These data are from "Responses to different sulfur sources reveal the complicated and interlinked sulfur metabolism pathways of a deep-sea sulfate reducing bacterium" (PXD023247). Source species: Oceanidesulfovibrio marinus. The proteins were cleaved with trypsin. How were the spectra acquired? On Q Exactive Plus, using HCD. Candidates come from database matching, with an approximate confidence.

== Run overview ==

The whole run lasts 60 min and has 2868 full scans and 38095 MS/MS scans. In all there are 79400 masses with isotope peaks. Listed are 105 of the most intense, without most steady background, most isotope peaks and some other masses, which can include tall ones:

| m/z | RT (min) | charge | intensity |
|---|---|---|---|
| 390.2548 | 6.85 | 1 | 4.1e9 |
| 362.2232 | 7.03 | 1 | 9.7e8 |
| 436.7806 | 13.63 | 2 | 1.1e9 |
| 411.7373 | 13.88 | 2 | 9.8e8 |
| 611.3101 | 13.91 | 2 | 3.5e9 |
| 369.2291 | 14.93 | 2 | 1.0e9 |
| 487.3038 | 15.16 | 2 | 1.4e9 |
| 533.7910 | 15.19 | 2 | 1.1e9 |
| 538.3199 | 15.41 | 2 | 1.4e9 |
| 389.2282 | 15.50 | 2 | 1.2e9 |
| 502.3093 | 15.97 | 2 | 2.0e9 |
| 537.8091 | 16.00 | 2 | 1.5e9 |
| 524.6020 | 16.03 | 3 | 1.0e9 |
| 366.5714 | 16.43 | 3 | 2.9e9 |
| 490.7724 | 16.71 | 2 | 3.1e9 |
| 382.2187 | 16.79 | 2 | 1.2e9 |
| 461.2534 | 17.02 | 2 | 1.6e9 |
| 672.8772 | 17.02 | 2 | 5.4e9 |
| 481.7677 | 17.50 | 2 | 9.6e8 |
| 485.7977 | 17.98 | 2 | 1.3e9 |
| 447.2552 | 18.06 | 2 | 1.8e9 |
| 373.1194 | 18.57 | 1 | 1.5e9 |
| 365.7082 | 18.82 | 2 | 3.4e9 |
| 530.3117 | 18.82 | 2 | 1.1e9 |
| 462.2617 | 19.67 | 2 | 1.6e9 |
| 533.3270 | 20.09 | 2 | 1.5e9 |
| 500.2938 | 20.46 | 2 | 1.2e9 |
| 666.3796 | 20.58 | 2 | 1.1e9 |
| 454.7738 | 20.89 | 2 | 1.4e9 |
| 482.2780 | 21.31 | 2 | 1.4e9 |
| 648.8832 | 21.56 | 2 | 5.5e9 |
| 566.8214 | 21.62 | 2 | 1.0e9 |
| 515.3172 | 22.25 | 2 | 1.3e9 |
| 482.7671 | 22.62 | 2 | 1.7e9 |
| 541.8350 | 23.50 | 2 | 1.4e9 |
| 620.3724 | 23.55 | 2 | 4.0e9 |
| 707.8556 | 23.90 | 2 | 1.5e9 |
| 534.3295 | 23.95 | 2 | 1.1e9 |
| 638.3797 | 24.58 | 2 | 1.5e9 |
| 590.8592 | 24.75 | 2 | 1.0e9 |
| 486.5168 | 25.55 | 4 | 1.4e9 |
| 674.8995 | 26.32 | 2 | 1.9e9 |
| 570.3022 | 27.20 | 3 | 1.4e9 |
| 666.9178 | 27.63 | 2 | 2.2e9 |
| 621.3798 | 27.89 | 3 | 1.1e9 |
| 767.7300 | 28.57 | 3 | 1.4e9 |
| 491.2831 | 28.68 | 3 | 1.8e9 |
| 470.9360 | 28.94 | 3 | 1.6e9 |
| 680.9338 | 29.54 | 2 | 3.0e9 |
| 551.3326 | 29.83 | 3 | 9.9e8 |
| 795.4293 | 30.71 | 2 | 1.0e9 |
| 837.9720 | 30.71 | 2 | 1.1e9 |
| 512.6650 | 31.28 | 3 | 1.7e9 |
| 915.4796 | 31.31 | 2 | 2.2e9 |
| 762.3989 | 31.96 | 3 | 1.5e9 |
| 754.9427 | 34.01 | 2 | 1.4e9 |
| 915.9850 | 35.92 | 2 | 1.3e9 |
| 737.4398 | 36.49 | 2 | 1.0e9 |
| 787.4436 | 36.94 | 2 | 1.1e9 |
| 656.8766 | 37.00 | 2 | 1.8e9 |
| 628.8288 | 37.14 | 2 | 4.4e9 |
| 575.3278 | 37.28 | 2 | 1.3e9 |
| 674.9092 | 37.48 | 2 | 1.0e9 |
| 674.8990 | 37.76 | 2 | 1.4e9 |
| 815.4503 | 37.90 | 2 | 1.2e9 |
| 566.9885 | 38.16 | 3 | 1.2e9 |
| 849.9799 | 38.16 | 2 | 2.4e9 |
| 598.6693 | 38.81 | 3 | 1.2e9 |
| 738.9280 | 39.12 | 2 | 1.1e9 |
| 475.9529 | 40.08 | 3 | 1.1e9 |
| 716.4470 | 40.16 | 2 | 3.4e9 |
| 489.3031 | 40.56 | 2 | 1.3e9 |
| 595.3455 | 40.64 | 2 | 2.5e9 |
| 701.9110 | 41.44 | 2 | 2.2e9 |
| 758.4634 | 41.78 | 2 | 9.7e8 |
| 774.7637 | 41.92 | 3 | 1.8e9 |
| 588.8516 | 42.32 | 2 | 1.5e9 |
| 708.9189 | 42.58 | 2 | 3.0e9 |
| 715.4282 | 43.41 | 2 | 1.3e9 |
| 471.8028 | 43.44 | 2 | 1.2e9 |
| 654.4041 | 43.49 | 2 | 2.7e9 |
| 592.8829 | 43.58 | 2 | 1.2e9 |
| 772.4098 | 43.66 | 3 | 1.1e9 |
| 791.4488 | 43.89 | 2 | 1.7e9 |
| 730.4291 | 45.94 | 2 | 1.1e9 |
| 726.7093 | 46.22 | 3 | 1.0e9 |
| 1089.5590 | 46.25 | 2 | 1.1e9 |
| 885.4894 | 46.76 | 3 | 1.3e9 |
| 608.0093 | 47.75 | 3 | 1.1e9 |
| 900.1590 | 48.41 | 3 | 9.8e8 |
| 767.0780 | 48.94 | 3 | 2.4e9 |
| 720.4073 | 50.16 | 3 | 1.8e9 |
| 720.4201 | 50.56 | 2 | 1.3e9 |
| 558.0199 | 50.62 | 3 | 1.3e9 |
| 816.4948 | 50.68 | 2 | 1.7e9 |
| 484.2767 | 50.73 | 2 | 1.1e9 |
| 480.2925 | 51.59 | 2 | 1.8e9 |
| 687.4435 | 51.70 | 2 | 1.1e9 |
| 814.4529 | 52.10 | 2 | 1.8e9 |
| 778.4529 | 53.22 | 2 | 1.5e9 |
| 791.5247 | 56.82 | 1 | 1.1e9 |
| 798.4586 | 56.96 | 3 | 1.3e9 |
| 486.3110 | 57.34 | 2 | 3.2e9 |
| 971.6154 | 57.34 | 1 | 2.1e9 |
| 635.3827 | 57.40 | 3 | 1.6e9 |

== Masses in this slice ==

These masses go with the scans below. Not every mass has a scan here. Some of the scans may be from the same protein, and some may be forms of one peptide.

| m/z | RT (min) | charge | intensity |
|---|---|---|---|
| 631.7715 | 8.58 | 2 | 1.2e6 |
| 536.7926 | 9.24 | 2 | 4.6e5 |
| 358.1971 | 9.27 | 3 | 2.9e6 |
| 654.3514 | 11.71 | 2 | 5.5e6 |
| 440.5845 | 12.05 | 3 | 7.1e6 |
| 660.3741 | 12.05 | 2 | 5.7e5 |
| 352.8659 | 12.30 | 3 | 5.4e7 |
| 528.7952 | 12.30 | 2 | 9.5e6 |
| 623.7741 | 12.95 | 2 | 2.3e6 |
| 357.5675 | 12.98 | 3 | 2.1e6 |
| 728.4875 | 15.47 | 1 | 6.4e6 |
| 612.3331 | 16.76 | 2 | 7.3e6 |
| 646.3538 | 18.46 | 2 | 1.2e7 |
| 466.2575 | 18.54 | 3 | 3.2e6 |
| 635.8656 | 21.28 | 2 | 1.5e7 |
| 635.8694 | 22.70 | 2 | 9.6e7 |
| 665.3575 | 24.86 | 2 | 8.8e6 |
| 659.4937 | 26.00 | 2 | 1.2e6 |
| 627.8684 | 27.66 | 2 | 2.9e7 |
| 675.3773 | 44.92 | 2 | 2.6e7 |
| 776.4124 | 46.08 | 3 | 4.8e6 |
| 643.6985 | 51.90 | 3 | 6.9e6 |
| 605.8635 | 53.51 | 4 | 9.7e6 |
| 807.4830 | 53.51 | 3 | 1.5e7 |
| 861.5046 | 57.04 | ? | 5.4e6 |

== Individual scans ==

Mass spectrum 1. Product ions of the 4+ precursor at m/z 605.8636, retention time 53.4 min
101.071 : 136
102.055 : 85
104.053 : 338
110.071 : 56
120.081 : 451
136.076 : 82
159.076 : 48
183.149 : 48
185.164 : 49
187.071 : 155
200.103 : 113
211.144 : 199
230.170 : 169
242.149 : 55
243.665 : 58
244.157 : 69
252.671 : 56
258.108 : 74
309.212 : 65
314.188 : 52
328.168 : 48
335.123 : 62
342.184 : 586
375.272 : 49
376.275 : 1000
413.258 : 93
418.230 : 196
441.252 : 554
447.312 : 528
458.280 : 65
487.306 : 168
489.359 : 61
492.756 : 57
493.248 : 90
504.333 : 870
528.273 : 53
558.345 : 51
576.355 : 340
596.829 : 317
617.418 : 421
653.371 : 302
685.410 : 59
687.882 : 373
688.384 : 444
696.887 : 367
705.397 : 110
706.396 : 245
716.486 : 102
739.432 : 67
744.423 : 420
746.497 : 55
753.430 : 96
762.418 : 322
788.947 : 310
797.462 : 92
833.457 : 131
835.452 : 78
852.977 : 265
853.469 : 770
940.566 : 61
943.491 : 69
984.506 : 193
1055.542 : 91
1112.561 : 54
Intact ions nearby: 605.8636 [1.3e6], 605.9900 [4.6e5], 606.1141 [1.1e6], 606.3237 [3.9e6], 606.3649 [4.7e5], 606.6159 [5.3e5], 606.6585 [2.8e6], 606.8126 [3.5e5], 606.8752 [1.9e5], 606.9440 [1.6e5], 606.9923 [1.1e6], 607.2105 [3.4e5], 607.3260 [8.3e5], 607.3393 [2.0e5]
Proposed peptide: [TMT6plex]-DIAGVLAAHDISIAQVIQK[TMT6plex]
Chance of being right: 0.99
Source protein: Homoserine dehydrogenase (E8L03_09420, A0ABX6NFR6)
Peak annotations:
y1	376.275
y2	504.333
b12-H2O 2+ 13C	688.384
y3	617.418
b13-H2O 2+	744.423
b12-H2O 2+	687.882
b12 2+	696.887
b10 2+	596.829
b14 2+	788.947
b11 2+	653.371
b15 2+	852.977
tag ion	230.170
y2-NH3	487.306
immonium Q	101.071
internal-AQ	200.103
y4	716.486
b13 2+	753.430
y2-NH3 2+	244.157
y3 2+	309.212
b2	458.280
b8	940.566
b5	685.410
immonium H	110.071
y2 2+	252.671
internal-IQ	242.149
Probably co-isolated: [TMT6plex]-DLFTFMAGEEAK[TMT6plex], charge 3, m/z 606.32; its peaks: y2 447.312, y3 576.355, y4 705.397, b4 706.396, y5 762.418, y6 833.457, b5 853.469, b6 984.506, b7 1055.542, b8 1112.561

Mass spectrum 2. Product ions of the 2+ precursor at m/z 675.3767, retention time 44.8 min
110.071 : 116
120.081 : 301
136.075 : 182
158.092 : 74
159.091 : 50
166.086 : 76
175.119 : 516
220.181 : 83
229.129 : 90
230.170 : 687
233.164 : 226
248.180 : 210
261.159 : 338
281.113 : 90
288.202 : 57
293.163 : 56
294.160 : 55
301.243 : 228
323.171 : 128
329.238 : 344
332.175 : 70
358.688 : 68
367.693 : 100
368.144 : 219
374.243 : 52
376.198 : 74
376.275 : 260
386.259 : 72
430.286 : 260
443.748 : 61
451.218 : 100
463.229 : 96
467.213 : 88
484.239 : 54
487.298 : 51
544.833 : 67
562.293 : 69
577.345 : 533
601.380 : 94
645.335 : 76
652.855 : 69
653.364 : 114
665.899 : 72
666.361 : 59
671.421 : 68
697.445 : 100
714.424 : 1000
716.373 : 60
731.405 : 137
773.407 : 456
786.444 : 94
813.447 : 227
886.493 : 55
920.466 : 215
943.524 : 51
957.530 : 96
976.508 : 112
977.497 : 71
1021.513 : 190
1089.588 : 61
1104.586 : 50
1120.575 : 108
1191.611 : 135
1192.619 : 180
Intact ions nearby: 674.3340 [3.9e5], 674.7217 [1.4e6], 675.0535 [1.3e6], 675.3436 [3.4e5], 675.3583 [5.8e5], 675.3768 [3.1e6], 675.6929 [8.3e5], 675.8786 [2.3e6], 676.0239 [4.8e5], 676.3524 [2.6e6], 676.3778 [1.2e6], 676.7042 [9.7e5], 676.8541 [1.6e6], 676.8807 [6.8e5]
Proposed peptide: [TMT6plex]-VTPMDIAFAR
Chance of being right: 0.99
Source protein: Homoserine dehydrogenase (E8L03_09420, A0ABX6NFR6)
Peak annotations:
tag ion	230.170
y5	577.345
y1	175.119
b5	773.407
b1	329.238
immonium F	120.081
b2	430.286
a1	301.243
y8	920.466
y9	1021.513
b7	957.530
y2-NH3	229.129
y3-NH3	376.198
y1-NH3	158.092
b6	886.493
b8	1104.586

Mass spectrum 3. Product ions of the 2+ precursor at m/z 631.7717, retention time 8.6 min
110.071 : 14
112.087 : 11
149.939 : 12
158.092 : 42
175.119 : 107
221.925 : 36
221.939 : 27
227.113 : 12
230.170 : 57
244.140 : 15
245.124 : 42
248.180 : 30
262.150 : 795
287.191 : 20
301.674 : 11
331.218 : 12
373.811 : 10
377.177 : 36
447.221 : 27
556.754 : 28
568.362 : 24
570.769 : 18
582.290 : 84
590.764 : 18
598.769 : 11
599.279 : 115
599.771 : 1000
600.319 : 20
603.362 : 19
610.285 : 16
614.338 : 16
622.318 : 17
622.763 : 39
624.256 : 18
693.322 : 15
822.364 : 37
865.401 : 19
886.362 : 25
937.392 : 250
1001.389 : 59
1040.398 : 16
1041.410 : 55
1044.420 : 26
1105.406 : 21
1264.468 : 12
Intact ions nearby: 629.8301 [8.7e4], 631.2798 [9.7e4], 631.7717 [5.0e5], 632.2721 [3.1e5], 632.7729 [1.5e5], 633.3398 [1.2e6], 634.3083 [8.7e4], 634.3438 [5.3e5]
Proposed peptide: [TMT6plex]-GC[Carbamidomethyl]YM[Oxidation]EDSR
Chance of being right: 0.99
Source protein: Uncharacterized protein (E8L03_06000, A0ABX6ND28)
Peak annotations:
parent-CH4SO 2+	599.771
y2	262.150
b6-CH4SO	937.392
y1	175.119
a3	582.290
b6	1001.389
tag ion	230.170
y2-NH3	245.124
y1-NH3	158.092
parent-H2O 2+	622.763
b5-CH4SO	822.364
y3	377.177
b2	447.221
b5	886.362
b1	287.191
b3	610.285
b4-CH4SO	693.322
y2-H2O	244.140
immonium R-NH3	112.087

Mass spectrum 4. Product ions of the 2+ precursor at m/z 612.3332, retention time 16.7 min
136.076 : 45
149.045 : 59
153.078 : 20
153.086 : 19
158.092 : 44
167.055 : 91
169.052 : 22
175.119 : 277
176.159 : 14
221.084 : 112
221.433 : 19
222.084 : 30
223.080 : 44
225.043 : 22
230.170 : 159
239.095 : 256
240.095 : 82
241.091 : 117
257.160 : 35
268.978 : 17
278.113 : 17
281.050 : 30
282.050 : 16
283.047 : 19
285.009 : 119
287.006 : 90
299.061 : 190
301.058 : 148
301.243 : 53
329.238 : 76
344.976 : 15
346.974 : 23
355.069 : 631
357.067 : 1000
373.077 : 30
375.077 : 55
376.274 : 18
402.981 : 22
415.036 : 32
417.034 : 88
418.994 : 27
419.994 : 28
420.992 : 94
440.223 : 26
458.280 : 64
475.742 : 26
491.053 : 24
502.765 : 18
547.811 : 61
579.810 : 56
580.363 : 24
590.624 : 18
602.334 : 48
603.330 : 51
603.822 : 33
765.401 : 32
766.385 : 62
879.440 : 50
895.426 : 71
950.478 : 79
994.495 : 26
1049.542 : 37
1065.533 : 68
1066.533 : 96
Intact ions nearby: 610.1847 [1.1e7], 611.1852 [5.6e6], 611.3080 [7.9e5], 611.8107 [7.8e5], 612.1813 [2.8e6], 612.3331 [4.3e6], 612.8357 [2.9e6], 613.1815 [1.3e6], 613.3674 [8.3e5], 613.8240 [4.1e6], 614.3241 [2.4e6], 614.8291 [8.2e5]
Proposed peptide: [TMT6plex]-VEGSYNAVR
Chance of being right: 0.99
Source protein: Homoserine dehydrogenase (E8L03_09420, A0ABX6NFR6)
Peak annotations:
y1	175.119
tag ion	230.170
b7	950.478
b1	329.238
y8	895.426
b2	458.280
y7	766.385
a1	301.243
parent-H2O 2+	603.330
b6	879.440
b4	602.334
immonium Y	136.076
y1-NH3	158.092
b8	1049.542
y2-NH3	257.160
parent-NH3 2+	603.822
b5	765.401

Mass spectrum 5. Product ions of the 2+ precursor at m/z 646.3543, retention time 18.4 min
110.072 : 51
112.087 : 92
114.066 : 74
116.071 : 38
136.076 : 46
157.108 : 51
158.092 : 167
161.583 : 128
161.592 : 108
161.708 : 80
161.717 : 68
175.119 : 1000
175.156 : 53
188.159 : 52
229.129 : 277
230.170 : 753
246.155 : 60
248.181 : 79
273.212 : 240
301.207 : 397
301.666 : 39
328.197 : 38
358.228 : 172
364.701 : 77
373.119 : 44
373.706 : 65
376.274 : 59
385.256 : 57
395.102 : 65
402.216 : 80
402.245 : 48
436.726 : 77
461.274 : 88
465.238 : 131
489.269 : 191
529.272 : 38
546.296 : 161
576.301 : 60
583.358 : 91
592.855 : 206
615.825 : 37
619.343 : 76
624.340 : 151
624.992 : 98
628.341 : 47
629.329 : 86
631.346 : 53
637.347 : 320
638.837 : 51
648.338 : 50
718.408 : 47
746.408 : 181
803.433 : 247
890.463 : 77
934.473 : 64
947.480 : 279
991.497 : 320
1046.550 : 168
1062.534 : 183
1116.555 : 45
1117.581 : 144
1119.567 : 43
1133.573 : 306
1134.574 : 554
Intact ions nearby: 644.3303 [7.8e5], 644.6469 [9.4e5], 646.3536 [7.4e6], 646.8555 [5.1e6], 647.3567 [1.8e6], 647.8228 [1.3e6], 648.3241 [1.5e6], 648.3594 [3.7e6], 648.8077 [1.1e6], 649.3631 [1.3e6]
Proposed peptide: [TMT6plex]-AGMGTVGSGVAR
Chance of being right: 0.99
Source protein: Homoserine dehydrogenase (E8L03_09420, A0ABX6NFR6)
Peak annotations:
y1	175.119
tag ion	230.170
b1	301.207
parent-H2O 2+	637.347
y11	991.497
b9	947.480
y2-NH3	229.129
b7	803.433
a1	273.212
b3	489.269
b6	746.408
b2	358.228
b10	1046.550
y1-NH3	158.092
b4	546.296
b11	1117.581
immonium R-NH3	112.087
a3	461.274
b5-H2O	629.329
b8	890.463
y8-H2O 2+	364.701
y8 2+	373.706
y10	934.473
y2	246.155
y1-H2O	157.108
y4	402.245
a6	718.408
y7-NH3	628.341
y3-NH3	328.197
y6-NH3	529.272

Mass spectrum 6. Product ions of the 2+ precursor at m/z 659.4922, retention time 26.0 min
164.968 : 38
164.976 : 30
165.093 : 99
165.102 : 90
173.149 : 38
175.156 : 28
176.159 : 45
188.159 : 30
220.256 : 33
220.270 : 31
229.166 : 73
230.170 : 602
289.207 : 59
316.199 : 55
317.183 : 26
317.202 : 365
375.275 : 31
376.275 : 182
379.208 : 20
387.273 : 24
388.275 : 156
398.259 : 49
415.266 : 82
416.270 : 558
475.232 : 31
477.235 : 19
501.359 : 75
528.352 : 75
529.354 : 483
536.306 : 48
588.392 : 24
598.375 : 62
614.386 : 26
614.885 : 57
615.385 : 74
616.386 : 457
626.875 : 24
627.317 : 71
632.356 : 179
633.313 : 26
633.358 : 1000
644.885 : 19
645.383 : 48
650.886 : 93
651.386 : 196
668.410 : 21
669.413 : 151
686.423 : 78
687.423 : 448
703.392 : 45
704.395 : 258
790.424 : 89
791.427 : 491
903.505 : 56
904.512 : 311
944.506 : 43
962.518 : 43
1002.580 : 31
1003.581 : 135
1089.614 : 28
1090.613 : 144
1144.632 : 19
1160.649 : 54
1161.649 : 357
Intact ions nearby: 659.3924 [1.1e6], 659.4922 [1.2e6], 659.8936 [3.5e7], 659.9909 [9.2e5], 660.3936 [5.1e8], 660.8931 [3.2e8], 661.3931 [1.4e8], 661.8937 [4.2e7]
Proposed peptide: not identified
A peptide near this m/z would explain some peaks: [TMT6plex]-SVISAPC[Carbamidomethyl]K[TMT6plex], charge 2, m/z 660.39; its peaks: y1 376.275, b2 416.270, b3 529.354, y2 536.306, b4 616.386, y3 633.358, b5 687.423, y4 704.395, y5 791.427, y6 904.512, b7 944.506, y7 1003.581

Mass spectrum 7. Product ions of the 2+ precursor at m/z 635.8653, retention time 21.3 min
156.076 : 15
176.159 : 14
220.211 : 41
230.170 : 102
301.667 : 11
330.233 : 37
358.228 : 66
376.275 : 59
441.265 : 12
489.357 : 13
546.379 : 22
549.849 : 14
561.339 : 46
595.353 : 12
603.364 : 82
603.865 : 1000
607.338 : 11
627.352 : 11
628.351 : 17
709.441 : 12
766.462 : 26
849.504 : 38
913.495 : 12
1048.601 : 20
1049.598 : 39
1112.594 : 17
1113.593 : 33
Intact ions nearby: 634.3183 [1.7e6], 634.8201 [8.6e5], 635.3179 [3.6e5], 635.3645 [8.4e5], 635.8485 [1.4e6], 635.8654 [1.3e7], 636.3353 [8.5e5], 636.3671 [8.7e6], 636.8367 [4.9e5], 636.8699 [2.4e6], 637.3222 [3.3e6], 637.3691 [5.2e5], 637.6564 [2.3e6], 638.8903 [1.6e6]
Proposed peptide: [TMT6plex]-QM[Oxidation]GYGIK[TMT6plex]
Chance of being right: 0.90
Source protein: Homoserine dehydrogenase (E8L03_09420, A0ABX6NFR6)
Peak annotations:
parent-CH4SO 2+	603.865
tag ion	230.170
b1	358.228
y1	376.275
y6-CH4SO	849.504
a1	330.233
y5	766.462
y3	546.379
y2	489.357
y6	913.495
y4	709.441
b2-CH4SO	441.265
parent-NH3 2+	627.352

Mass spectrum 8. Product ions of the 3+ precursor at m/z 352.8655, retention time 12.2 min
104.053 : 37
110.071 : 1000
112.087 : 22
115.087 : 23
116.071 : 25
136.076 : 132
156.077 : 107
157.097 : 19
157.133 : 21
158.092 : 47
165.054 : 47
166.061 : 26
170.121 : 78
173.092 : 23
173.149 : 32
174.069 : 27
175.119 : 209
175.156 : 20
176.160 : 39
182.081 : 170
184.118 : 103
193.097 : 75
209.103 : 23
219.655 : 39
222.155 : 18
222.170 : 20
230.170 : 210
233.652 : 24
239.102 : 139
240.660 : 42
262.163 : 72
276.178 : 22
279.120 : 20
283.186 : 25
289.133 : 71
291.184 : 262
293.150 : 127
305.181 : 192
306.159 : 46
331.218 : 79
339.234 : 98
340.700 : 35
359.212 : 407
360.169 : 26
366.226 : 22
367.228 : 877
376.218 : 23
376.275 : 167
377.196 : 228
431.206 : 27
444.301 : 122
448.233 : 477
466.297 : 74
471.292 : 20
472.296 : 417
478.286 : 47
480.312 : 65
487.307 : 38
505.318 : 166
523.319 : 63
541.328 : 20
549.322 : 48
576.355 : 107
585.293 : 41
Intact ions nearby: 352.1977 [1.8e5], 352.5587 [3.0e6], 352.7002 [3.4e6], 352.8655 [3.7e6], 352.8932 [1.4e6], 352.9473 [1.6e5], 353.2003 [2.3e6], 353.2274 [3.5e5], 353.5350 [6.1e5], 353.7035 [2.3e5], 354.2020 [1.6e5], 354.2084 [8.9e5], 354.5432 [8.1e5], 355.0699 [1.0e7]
Proposed peptide: [TMT6plex]-EIHAAMR
Chance of being right: 0.99
Source protein: Homoserine dehydrogenase (E8L03_09420, A0ABX6NFR6)
Peak annotations:
immonium H	110.071
y4	448.233
b2	472.296
b1	359.212
y3	377.196
tag ion	230.170
y1	175.119
b3 2+	305.181
y5 2+	293.150
a2	444.301
a1	331.218
y2-NH3	289.133
y1-NH3	158.092
y2	306.159
y5	585.293
immonium M	104.053
b4 2+	340.700
y4-NH3	431.206
y3-NH3	360.169
b5 2+	376.218
internal-HA	209.103
immonium R-NH3	112.087

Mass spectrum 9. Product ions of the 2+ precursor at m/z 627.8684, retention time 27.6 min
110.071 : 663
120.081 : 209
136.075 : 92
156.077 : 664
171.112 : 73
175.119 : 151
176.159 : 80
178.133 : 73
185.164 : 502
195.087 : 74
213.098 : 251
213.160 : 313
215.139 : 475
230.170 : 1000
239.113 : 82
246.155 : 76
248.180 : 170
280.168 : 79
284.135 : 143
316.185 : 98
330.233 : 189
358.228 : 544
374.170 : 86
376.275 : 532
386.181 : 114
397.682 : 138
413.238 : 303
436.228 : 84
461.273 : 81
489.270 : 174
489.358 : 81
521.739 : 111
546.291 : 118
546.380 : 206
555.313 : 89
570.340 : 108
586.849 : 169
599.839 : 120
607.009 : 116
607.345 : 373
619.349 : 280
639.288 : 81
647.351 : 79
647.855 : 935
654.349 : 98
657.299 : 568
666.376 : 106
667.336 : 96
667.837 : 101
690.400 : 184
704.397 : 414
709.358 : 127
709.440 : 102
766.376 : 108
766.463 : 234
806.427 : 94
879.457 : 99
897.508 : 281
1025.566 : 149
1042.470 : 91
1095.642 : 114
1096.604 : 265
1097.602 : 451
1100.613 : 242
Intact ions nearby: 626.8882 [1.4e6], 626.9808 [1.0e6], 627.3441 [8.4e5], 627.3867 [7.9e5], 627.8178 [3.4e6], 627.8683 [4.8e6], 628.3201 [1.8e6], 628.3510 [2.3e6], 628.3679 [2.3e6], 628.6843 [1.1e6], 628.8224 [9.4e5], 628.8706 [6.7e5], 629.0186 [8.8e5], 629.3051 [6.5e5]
Compared with scan 7, this peptide measures about 15.99 Da lighter. Shared peaks include scan 7's b1, y1, y2, y3, y4 and y5. Shifted by that mass: that scan's y6 to 897.508.
Proposed peptide: [TMT6plex]-QMGYGIK[TMT6plex]
Chance of being right: 0.99
Source protein: Homoserine dehydrogenase (E8L03_09420, A0ABX6NFR6)
Peak annotations:
tag ion	230.170
b1	358.228
y1	376.275
y6	897.508
parent-NH3 2+	619.349
y5	766.463
y3	546.380
a1	330.233
b2	489.270
b4	709.358
b3	546.291
b5	766.376
y4	709.440
b6	879.457
immonium Y	136.075
y2	489.358
a2	461.273

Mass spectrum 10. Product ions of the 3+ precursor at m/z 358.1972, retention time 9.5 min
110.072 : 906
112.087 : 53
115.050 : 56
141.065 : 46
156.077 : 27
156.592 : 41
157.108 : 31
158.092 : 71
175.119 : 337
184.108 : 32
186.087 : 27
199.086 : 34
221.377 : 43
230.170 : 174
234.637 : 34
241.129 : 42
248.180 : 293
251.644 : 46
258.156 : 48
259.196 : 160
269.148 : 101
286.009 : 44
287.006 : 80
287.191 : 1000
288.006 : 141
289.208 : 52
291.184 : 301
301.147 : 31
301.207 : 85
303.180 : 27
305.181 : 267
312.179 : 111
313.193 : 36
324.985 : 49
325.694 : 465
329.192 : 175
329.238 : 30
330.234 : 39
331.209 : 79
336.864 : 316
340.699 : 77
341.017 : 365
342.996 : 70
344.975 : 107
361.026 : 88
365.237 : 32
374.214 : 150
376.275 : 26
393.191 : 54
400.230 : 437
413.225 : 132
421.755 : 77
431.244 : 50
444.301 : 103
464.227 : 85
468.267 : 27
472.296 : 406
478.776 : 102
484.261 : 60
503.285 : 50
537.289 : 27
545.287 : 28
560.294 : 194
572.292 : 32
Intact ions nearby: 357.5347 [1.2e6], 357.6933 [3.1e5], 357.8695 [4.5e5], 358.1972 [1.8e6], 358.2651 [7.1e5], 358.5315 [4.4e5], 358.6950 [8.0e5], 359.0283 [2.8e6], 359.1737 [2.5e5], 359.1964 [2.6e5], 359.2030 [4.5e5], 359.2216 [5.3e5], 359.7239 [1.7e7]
Compared with scan 8, this peptide measures about 16.00 Da heavier. Recurring here: that scan's b2, b3 2+, b4 2+ and y1. Moved by the same mass, divided by the ion's charge: that scan's y3 to 393.191, y4 to 464.227, y5 2+ to 301.147.
Proposed peptide: [TMT6plex]-EIHAAM[Oxidation]R
Chance of being right: 0.90
Source protein: Homoserine dehydrogenase (E8L03_09420, A0ABX6NFR6)
Peak annotations:
immonium H	110.072
y4-CH4SO	400.230
b2	472.296
y1	175.119
parent-CH4SO 3+	336.864
b3 2+	305.181
y3-CH4SO	329.192
tag ion	230.170
a2	444.301
y5-CH4SO 2+	269.148
y4	464.227
b4 2+	340.699
y1-NH3	158.092
y3	393.191
immonium R-NH3	112.087
y2-CH4SO	258.156
y5 2+	301.147
y1-H2O	157.108
y5-CH4SO	537.289

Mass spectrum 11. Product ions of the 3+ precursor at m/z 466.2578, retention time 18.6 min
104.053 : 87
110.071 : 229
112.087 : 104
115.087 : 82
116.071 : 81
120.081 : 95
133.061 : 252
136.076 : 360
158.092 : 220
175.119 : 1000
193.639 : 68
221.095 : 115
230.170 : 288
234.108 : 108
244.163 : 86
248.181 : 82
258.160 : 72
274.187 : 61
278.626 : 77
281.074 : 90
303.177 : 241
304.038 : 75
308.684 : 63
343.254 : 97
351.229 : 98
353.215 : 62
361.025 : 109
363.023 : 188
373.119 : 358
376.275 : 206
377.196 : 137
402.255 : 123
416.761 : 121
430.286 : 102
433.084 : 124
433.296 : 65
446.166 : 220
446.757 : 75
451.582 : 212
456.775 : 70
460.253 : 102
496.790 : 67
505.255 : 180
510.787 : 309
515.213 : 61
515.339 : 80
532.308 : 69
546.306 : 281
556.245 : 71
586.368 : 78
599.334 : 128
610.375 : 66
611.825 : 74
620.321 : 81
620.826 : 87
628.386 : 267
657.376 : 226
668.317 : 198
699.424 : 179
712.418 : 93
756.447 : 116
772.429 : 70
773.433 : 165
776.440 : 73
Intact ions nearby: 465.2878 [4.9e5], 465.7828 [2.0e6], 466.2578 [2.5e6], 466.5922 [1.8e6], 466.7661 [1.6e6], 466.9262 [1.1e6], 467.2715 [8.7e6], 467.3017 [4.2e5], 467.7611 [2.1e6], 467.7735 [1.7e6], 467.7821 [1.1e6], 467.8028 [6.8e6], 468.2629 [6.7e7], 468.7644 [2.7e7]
Proposed peptide: [TMT6plex]-RETIYQAMR
Chance of being right: 0.99
Source protein: XdhC family protein (DQK91_11385, A0A6P1ZHF5)
Peak annotations:
y1	175.119
immonium Y	136.076
b6 2+	510.787
tag ion	230.170
b7 2+	546.306
y1-NH3	158.092
y5	668.317
y4	505.255
y3	377.196
b3-NH3	599.334
immonium R-NH3	112.087
parent-H2O 3+	460.253
b4-NH3	712.418
immonium M	104.053
b5 2+	446.757
b8 2+	611.825
b2 2+	258.160
b1 2+	193.639
b3 2+	308.684

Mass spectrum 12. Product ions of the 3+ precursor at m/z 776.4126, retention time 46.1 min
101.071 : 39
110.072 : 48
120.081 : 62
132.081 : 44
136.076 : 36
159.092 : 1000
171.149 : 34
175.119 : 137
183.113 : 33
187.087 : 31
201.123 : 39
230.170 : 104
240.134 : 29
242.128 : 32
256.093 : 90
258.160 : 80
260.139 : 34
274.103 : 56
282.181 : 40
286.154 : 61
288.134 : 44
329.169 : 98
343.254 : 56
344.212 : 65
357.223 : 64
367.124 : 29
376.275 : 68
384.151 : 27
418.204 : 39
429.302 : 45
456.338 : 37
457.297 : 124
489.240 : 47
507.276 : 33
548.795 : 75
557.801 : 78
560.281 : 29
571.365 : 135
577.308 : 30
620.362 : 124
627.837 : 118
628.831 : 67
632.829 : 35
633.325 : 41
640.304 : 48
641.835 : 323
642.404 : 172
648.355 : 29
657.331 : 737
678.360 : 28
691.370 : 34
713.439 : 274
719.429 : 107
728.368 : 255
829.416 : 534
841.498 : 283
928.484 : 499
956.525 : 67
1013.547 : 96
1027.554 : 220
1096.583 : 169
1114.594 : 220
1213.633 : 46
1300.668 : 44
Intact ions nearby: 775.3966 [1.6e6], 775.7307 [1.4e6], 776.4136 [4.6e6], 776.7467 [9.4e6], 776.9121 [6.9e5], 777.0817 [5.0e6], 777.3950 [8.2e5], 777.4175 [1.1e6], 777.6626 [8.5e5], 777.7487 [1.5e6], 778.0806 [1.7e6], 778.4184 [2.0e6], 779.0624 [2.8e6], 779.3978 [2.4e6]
Proposed peptide: [TMT6plex]-ILDAAQN[Deamidated]GTWVVTAPAAGGER
Chance of being right: 0.99
Source protein: XdhC family protein (DQK91_11385, A0A6P1ZHF5)
Peak annotations:
immonium W	159.092
y7	657.331
y9	829.416
y10	928.484
b6	841.498
b5	713.439
y8	728.368
b9	1114.594
y11	1027.554
b4	642.404
b9-H2O	1096.583
y1	175.119
b3	571.365
tag ion	230.170
y7 2+	329.169
b8	1013.547
internal-N[Deamidated]GT-H2O	256.093
b7	956.525
y2-H2O	286.154
b1	343.254
internal-N[Deamidated]GT	274.103
y7-NH3	640.304
y5	489.240
y12	1213.633
b10	1300.668
internal-TW	288.134
immonium Q	101.071
internal-VT	201.123
y4	418.204
b2	456.338
internal-TW-CO	260.139
internal-VT-H2O	183.113
y6	560.281
internal-APA	240.134

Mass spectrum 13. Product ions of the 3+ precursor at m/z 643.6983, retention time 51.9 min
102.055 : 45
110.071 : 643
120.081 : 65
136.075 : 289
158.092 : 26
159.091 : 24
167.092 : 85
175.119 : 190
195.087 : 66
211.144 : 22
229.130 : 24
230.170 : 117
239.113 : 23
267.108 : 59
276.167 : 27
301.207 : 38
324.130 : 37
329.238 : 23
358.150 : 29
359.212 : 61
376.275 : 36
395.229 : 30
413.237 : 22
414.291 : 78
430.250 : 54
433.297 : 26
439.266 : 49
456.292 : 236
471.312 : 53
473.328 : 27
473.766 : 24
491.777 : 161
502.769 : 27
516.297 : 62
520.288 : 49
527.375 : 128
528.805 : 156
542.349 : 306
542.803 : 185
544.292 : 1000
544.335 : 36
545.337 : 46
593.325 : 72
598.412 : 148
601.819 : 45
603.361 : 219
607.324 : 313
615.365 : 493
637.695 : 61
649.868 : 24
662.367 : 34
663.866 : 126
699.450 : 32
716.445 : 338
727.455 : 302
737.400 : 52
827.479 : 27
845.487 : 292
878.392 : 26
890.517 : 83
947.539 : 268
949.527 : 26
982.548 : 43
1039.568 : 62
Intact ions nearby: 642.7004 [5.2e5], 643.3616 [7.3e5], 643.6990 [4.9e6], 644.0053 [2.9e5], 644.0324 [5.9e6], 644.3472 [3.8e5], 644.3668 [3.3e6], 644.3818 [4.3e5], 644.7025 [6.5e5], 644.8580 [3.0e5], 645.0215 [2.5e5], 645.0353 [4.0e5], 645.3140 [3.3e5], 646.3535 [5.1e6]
Proposed peptide: [TMT6plex]-ALLAEYGHELFPLAR
Chance of being right: 0.99
Source protein: Homoserine dehydrogenase (E8L03_09420, A0ABX6NFR6)
Peak annotations:
immonium H	110.071
y6	716.445
b9 2+	607.324
b5	727.455
y7	845.487
immonium Y	136.075
b7	947.539
y4	456.292
y5	603.361
y1	175.119
b8 2+	542.803
y8 2+	491.777
b4	598.412
b3	527.375
b10 2+	663.866
tag ion	230.170
internal-GH-CO	167.092
b6	890.517
b2	414.291
internal-GH	195.087
immonium F	120.081
y9	1039.568
parent-H2O 3+	637.695
internal-HE	267.108
b11 2+	737.400
y4-NH3	439.266
y9 2+	520.288
immonium E	102.055
y10 2+	601.819
y8	982.548
b1	301.207
internal-GHE	324.130
internal-YGH	358.150
y7-H2O	827.479
y1-NH3	158.092
y2-NH3	229.130
internal-HE-CO	239.113
internal-PL	211.144

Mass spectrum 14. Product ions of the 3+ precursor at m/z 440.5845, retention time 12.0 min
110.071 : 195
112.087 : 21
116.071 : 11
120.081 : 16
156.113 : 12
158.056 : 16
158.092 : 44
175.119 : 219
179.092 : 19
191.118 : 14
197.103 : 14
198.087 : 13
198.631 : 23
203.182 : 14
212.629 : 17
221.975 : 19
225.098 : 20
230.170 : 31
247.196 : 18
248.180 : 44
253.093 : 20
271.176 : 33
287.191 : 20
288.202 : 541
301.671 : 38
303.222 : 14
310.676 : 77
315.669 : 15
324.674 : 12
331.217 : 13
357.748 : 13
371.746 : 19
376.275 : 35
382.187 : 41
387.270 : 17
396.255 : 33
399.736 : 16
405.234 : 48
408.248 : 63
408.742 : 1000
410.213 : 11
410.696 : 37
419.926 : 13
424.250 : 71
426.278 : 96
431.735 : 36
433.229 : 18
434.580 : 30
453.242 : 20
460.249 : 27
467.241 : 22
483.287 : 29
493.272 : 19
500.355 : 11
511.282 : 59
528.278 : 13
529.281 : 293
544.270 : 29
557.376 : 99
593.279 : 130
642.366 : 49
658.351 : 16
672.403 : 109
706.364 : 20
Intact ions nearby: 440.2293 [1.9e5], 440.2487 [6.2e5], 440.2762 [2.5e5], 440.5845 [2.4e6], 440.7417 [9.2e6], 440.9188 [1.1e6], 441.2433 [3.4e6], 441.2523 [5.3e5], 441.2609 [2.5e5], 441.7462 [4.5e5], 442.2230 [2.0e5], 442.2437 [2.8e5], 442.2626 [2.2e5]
Proposed peptide: [TMT6plex]-GHSHDGLVLR
Chance of being right: 0.99
Source protein: XdhC family protein (DQK91_11385, A0A6P1ZHF5)
Peak annotations:
y2	288.202
y1	175.119
immonium H	110.071
y6	672.403
y5	557.376
b2	424.250
b3	511.282
y7 2+	405.234
y1-NH3	158.092
b5 2+	382.187
b6 2+	410.696
y2-NH3	271.176
a2	396.255
tag ion	230.170
parent-H2O 3+	434.580
a3	483.287
b7 2+	467.241
immonium R-NH3	112.087
internal-HS	225.098
internal-HD	253.093
b1	287.191
b3-H2O	493.272
y3	387.270
b2 2+	212.629
b4-H2O 2+	315.669
internal-HS-CO	197.103
b4 2+	324.674
y4	500.355

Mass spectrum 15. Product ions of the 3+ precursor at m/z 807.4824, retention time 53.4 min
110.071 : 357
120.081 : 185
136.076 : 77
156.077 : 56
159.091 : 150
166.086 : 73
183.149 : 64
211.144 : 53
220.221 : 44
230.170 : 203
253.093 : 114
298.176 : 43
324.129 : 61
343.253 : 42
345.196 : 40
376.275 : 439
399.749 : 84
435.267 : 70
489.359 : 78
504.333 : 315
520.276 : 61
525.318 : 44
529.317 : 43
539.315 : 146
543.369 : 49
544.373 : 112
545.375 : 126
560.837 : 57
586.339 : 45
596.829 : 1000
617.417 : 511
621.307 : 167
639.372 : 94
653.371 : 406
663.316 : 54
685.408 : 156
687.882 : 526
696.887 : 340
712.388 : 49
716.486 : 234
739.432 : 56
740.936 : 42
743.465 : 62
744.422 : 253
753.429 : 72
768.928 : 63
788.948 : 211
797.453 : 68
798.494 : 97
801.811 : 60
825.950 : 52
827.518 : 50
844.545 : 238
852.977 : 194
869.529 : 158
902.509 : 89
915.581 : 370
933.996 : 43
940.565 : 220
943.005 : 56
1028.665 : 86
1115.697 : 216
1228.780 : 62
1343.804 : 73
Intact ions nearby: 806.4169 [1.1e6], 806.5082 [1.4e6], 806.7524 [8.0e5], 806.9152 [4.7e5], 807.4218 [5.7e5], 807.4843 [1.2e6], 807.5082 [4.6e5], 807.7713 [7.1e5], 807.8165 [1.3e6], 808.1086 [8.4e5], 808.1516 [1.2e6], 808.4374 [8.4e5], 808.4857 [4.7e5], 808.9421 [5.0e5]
The same neutral mass as scan 1, at another charge and at about the same time. Shared peaks include scan 1's b12 2+, b13 2+, b14 2+, b15 2+, y1, y2, y3 and y4.
Proposed peptide: [TMT6plex]-DIAGVLAAHDISIAQVIQK[TMT6plex]
Chance of being right: 0.99
Source protein: Homoserine dehydrogenase (E8L03_09420, A0ABX6NFR6)
Peak annotations:
b10 2+	596.829
b12-H2O 2+	687.882
y3	617.417
y1	376.275
b11 2+	653.371
y6	915.581
immonium H	110.071
b12 2+	696.887
y2	504.333
b13-H2O 2+	744.422
y5	844.545
y4	716.486
b8	940.565
y8	1115.697
b14 2+	788.948
tag ion	230.170
b15 2+	852.977
b7	869.529
b5	685.408
b9 2+	539.315
internal-HD	253.093
b6	798.494
b16 2+	902.509
y7	1028.665
y10	1343.804
b13 2+	753.429
y9	1228.780
internal-AHD	324.129
parent-NH3 3+	801.811
y5-NH3	827.518
b4	586.339
b3	529.317
y11 2+	740.936
b1	345.196

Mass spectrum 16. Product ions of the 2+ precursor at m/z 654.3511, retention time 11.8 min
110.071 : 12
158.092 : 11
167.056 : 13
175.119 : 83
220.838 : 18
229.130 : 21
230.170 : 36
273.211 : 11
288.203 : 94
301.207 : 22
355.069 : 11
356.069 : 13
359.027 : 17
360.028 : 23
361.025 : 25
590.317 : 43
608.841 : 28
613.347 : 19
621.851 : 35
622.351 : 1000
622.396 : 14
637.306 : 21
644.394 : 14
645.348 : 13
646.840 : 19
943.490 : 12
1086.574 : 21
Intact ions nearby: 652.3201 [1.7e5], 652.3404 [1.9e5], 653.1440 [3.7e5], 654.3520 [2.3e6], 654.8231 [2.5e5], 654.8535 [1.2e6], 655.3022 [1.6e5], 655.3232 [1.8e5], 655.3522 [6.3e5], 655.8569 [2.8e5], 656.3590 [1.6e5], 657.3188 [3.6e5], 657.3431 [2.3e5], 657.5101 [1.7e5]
Proposed peptide: [TMT6plex]-AGM[Oxidation]GTVGSGVAR
Chance of being right: 0.60
Alternative assignments: none of these [0.40]
Source protein: Homoserine dehydrogenase (E8L03_09420, A0ABX6NFR6), if the peptide is right
Peak annotations:
parent-CH4SO 2+	622.351
y1	175.119
tag ion	230.170
b1	301.207
y2-NH3	229.130
parent-H2O 2+	645.348
y11-CH4SO	943.490
a1	273.211
y1-NH3	158.092

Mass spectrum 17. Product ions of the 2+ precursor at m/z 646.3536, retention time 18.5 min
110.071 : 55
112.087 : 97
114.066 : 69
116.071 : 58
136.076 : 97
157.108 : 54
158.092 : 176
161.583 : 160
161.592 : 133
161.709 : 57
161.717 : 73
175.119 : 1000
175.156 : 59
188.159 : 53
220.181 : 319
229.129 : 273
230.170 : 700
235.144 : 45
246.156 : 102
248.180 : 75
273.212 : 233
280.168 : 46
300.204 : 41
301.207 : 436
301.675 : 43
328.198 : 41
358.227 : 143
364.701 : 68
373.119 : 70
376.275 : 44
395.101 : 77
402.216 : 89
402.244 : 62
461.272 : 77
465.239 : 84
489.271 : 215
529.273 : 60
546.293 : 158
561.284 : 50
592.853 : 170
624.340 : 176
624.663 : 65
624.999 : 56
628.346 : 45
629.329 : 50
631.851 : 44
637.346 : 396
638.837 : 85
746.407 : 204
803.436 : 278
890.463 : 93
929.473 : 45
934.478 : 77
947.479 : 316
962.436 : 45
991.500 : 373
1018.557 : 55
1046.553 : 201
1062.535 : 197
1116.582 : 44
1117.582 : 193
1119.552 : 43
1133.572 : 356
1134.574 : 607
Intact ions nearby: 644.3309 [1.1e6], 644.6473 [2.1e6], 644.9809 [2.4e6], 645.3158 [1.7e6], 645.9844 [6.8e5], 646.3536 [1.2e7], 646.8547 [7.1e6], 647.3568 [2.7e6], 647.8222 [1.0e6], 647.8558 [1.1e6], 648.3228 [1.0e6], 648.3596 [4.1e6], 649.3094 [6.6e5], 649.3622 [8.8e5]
Same precursor as scan 5 and at about the same time. The peaks in common include that scan's b9, b10, b11, y1, y2, y4, y10 and y11.
Proposed peptide: [TMT6plex]-AGMGTVGSGVAR
Chance of being right: 0.99
Source protein: Homoserine dehydrogenase (E8L03_09420, A0ABX6NFR6)
Peak annotations:
y1	175.119
tag ion	230.170
b1	301.207
parent-H2O 2+	637.346
y11	991.500
b9	947.479
b7	803.436
y2-NH3	229.129
a1	273.212
b3	489.271
b6	746.407
b10	1046.553
b11	1117.582
y1-NH3	158.092
b4	546.293
b2	358.227
y2	246.156
immonium R-NH3	112.087
b8	890.463
y9 2+	402.216
y10	934.478
a3	461.272
y8-H2O 2+	364.701
y4	402.244
y6-NH3	529.273
a10	1018.557
y1-H2O	157.108
b5-H2O	629.329
b9-H2O	929.473
y7-NH3	628.346
y3-NH3	328.198

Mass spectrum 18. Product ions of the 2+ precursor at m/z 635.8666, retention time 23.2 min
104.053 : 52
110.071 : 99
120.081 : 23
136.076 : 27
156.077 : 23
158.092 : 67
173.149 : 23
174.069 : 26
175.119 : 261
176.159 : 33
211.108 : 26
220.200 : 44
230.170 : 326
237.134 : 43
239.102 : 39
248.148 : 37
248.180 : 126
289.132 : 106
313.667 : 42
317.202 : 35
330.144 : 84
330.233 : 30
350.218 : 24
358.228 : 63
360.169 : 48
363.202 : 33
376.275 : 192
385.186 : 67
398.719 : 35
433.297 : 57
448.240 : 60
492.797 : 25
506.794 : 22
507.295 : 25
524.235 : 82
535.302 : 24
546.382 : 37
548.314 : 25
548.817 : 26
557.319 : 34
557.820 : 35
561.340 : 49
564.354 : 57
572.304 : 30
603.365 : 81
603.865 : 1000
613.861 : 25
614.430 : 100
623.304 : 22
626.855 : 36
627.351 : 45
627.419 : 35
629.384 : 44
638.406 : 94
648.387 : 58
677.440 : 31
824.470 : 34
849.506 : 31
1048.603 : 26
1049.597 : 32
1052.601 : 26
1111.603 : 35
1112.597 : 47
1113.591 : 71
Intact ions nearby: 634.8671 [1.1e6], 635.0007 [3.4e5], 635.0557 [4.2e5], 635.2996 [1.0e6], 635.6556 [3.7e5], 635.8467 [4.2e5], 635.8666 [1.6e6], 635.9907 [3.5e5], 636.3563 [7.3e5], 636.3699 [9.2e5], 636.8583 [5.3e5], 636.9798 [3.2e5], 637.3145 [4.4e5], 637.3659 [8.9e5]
Same precursor as scan 7, but 2 min later. The peaks in common include scan 7's b1, y1 and y3.
Proposed peptide: [TMT6plex]-QM[Oxidation]GYGIK[TMT6plex]
Chance of being right: 0.90
Source protein: Homoserine dehydrogenase (E8L03_09420, A0ABX6NFR6)
Peak annotations:
parent-CH4SO 2+	603.865
tag ion	230.170
y1	376.275
b1	358.228
immonium M	104.053
parent-NH3 2+	627.351
y3	546.382
parent-H2O 2+	626.855
y6-CH4SO	849.506
a1	330.233
immonium Y	136.076

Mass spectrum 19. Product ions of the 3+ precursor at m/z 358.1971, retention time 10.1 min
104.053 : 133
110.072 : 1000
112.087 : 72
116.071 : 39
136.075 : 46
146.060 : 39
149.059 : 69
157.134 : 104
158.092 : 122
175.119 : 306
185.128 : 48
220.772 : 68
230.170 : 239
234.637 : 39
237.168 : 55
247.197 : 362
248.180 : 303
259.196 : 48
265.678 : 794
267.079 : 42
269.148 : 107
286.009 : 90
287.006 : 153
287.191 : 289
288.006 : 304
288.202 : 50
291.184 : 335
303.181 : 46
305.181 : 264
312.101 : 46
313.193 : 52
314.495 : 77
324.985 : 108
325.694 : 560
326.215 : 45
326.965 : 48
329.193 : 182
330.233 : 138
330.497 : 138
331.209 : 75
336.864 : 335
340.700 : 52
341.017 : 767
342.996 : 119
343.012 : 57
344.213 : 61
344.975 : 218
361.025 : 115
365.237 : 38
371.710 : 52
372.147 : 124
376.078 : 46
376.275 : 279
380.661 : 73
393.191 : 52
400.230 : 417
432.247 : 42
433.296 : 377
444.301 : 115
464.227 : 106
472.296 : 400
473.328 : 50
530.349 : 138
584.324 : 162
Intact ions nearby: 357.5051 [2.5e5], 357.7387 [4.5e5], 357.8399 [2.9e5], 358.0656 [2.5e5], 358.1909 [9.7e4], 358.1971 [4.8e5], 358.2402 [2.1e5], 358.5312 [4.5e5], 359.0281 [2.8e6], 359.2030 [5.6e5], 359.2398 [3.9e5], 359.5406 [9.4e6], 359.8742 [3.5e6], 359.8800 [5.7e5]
The same precursor as scan 10. The peaks in common include that scan's b2, b3 2+, b4 2+, y1, y3 and y4.
Proposed peptide: [TMT6plex]-EIHAAM[Oxidation]R
Chance of being right: 0.95
Source protein: Homoserine dehydrogenase (E8L03_09420, A0ABX6NFR6)
Peak annotations:
immonium H	110.072
y4-CH4SO	400.230
b2	472.296
parent-CH4SO 3+	336.864
y1	175.119
b3 2+	305.181
tag ion	230.170
y3-CH4SO	329.193
immonium M	104.053
y1-NH3	158.092
a2	444.301
y4	464.227
immonium R-NH3	112.087
b4 2+	340.700
y3	393.191

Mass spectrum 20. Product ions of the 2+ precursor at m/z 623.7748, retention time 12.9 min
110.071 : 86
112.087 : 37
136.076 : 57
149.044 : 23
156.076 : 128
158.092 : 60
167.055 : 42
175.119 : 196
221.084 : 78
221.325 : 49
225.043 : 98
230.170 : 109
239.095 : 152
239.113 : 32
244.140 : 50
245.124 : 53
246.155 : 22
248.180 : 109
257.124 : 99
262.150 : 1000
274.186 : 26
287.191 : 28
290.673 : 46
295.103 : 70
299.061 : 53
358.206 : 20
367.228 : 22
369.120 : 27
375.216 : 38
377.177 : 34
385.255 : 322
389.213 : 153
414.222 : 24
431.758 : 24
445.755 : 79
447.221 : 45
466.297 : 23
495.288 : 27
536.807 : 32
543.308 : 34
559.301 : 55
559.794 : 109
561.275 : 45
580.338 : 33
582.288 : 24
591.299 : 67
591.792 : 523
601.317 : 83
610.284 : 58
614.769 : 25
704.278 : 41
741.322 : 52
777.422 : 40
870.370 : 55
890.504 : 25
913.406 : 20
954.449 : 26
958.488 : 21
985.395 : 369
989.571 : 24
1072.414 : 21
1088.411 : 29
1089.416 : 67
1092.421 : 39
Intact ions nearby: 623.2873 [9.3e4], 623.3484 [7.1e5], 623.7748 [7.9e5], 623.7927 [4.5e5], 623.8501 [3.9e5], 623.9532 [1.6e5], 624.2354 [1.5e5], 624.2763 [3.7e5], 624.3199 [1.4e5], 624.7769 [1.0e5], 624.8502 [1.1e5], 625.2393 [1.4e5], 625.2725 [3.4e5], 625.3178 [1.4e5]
Compared with scan 3, the neutral mass is about 15.99 Da lighter. Shared peaks include scan 3's b1, b2, b3, y1, y2 and y3. Moved by the same mass: scan 3's b5 to 870.370, b6 to 985.395.
Proposed peptide: [TMT6plex]-GC[Carbamidomethyl]YMEDSR
Chance of being right: 0.99
Source protein: Uncharacterized protein (E8L03_06000, A0ABX6ND28)
Peak annotations:
y2	262.150
b6	985.395
y1	175.119
tag ion	230.170
y1-NH3	158.092
b3	610.284
immonium Y	136.076
b5	870.370
y2-NH3	245.124
b4	741.322
y2-H2O	244.140
b2	447.221
immonium R-NH3	112.087
y3	377.177
b1	287.191
parent-H2O 2+	614.769
a3	582.288
b7	1072.414

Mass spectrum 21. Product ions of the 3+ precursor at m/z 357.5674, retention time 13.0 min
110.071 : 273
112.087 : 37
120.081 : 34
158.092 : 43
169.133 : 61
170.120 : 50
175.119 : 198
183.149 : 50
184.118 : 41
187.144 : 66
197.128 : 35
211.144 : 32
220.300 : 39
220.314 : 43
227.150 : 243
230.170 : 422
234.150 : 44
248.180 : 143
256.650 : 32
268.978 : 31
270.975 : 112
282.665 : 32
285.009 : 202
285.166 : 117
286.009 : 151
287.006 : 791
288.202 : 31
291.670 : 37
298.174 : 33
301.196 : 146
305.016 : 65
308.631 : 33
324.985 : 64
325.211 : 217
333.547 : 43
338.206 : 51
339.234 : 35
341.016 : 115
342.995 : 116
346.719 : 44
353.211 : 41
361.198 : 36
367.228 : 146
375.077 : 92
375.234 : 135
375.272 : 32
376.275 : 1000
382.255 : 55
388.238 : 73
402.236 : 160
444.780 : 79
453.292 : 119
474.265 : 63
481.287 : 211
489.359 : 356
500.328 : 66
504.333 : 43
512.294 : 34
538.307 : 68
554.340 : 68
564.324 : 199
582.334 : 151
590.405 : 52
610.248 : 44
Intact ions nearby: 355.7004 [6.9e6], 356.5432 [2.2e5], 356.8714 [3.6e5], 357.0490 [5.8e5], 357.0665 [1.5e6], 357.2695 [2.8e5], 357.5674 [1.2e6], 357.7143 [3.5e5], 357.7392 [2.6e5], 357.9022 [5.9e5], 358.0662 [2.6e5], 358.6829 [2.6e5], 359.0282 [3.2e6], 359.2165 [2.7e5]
Proposed peptide: AGRPVTLK[TMT6plex]
Chance of being right: 0.98
Source protein: Homoserine dehydrogenase (E8L03_09420, A0ABX6NFR6)
Peak annotations:
y1	376.275
tag ion	230.170
y2	489.359
b5	481.287
b6-H2O	564.324
b6	582.334
a5	453.292
b3	285.166
a6	554.340
y7 2+	500.328
y3	590.405
immonium R-NH3	112.087
b6 2+	291.670
internal-PVT	298.174
b6-H2O 2+	282.665

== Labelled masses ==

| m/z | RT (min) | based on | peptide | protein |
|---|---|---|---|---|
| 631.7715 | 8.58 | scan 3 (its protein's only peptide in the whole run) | [TMT6plex]-GC[Carbamidomethyl]YM[Oxidation]EDSR | Uncharacterized protein (A0ABX6ND28) (rests on one peptide) |
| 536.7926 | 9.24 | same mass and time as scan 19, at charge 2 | [TMT6plex]-EIHAAM[Oxidation]R | Homoserine dehydrogenase (A0ABX6NFR6) |
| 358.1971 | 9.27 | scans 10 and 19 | [TMT6plex]-EIHAAM[Oxidation]R | Homoserine dehydrogenase (A0ABX6NFR6) |
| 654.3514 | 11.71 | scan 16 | [TMT6plex]-AGM[Oxidation]GTVGSGVAR (uncertain) | Homoserine dehydrogenase (A0ABX6NFR6), if the peptide is right |
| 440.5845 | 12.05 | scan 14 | [TMT6plex]-GHSHDGLVLR | XdhC family protein (A0A6P1ZHF5) |
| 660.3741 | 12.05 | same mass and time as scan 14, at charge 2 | [TMT6plex]-GHSHDGLVLR | XdhC family protein (A0A6P1ZHF5) |
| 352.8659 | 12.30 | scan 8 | [TMT6plex]-EIHAAMR | Homoserine dehydrogenase (A0ABX6NFR6) |
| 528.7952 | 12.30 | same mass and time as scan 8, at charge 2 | [TMT6plex]-EIHAAMR | Homoserine dehydrogenase (A0ABX6NFR6) |
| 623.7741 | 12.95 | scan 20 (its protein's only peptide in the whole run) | [TMT6plex]-GC[Carbamidomethyl]YMEDSR | Uncharacterized protein (A0ABX6ND28) (rests on one peptide) |
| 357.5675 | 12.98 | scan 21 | AGRPVTLK[TMT6plex] | Homoserine dehydrogenase (A0ABX6NFR6) |
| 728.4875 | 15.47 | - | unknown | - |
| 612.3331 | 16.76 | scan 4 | [TMT6plex]-VEGSYNAVR | Homoserine dehydrogenase (A0ABX6NFR6) |
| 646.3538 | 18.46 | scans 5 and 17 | [TMT6plex]-AGMGTVGSGVAR | Homoserine dehydrogenase (A0ABX6NFR6) |
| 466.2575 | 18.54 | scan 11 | [TMT6plex]-RETIYQAMR | XdhC family protein (A0A6P1ZHF5) |
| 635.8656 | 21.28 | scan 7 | [TMT6plex]-QM[Oxidation]GYGIK[TMT6plex] | Homoserine dehydrogenase (A0ABX6NFR6) |
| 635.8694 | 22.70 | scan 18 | [TMT6plex]-QM[Oxidation]GYGIK[TMT6plex] | Homoserine dehydrogenase (A0ABX6NFR6) |
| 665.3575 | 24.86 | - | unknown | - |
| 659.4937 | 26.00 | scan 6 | unknown | - |
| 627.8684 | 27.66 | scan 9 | [TMT6plex]-QMGYGIK[TMT6plex] | Homoserine dehydrogenase (A0ABX6NFR6) |
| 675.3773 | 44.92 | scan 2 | [TMT6plex]-VTPMDIAFAR | Homoserine dehydrogenase (A0ABX6NFR6) |
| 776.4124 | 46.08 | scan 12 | [TMT6plex]-ILDAAQN[Deamidated]GTWVVTAPAAGGER | XdhC family protein (A0A6P1ZHF5) |
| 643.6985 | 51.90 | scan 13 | [TMT6plex]-ALLAEYGHELFPLAR | Homoserine dehydrogenase (A0ABX6NFR6) |
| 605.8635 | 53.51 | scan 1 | [TMT6plex]-DIAGVLAAHDISIAQVIQK[TMT6plex] | Homoserine dehydrogenase (A0ABX6NFR6) |
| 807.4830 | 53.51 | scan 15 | [TMT6plex]-DIAGVLAAHDISIAQVIQK[TMT6plex] | Homoserine dehydrogenase (A0ABX6NFR6) |
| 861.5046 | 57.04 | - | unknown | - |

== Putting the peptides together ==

- Scans 1, 2, 4, 5, 7, 8, 9, 10, 13, 15, 17, 18, 19 and 21: 8 peptides of Homoserine dehydrogenase (E8L03_09420, A0ABX6NFR6). These scans cover residues 44-55, 68-75, 140-154, 265-281, 311-319, 397-415 and 438-444 of its 462 residues. Scan 16 may belong here too.
- Scans 11, 12 and 14: 3 peptides of XdhC family protein (DQK91_11385, A0A6P1ZHF5). These scans cover residues 190-210, 298-307 and 326-334 of its 378 residues.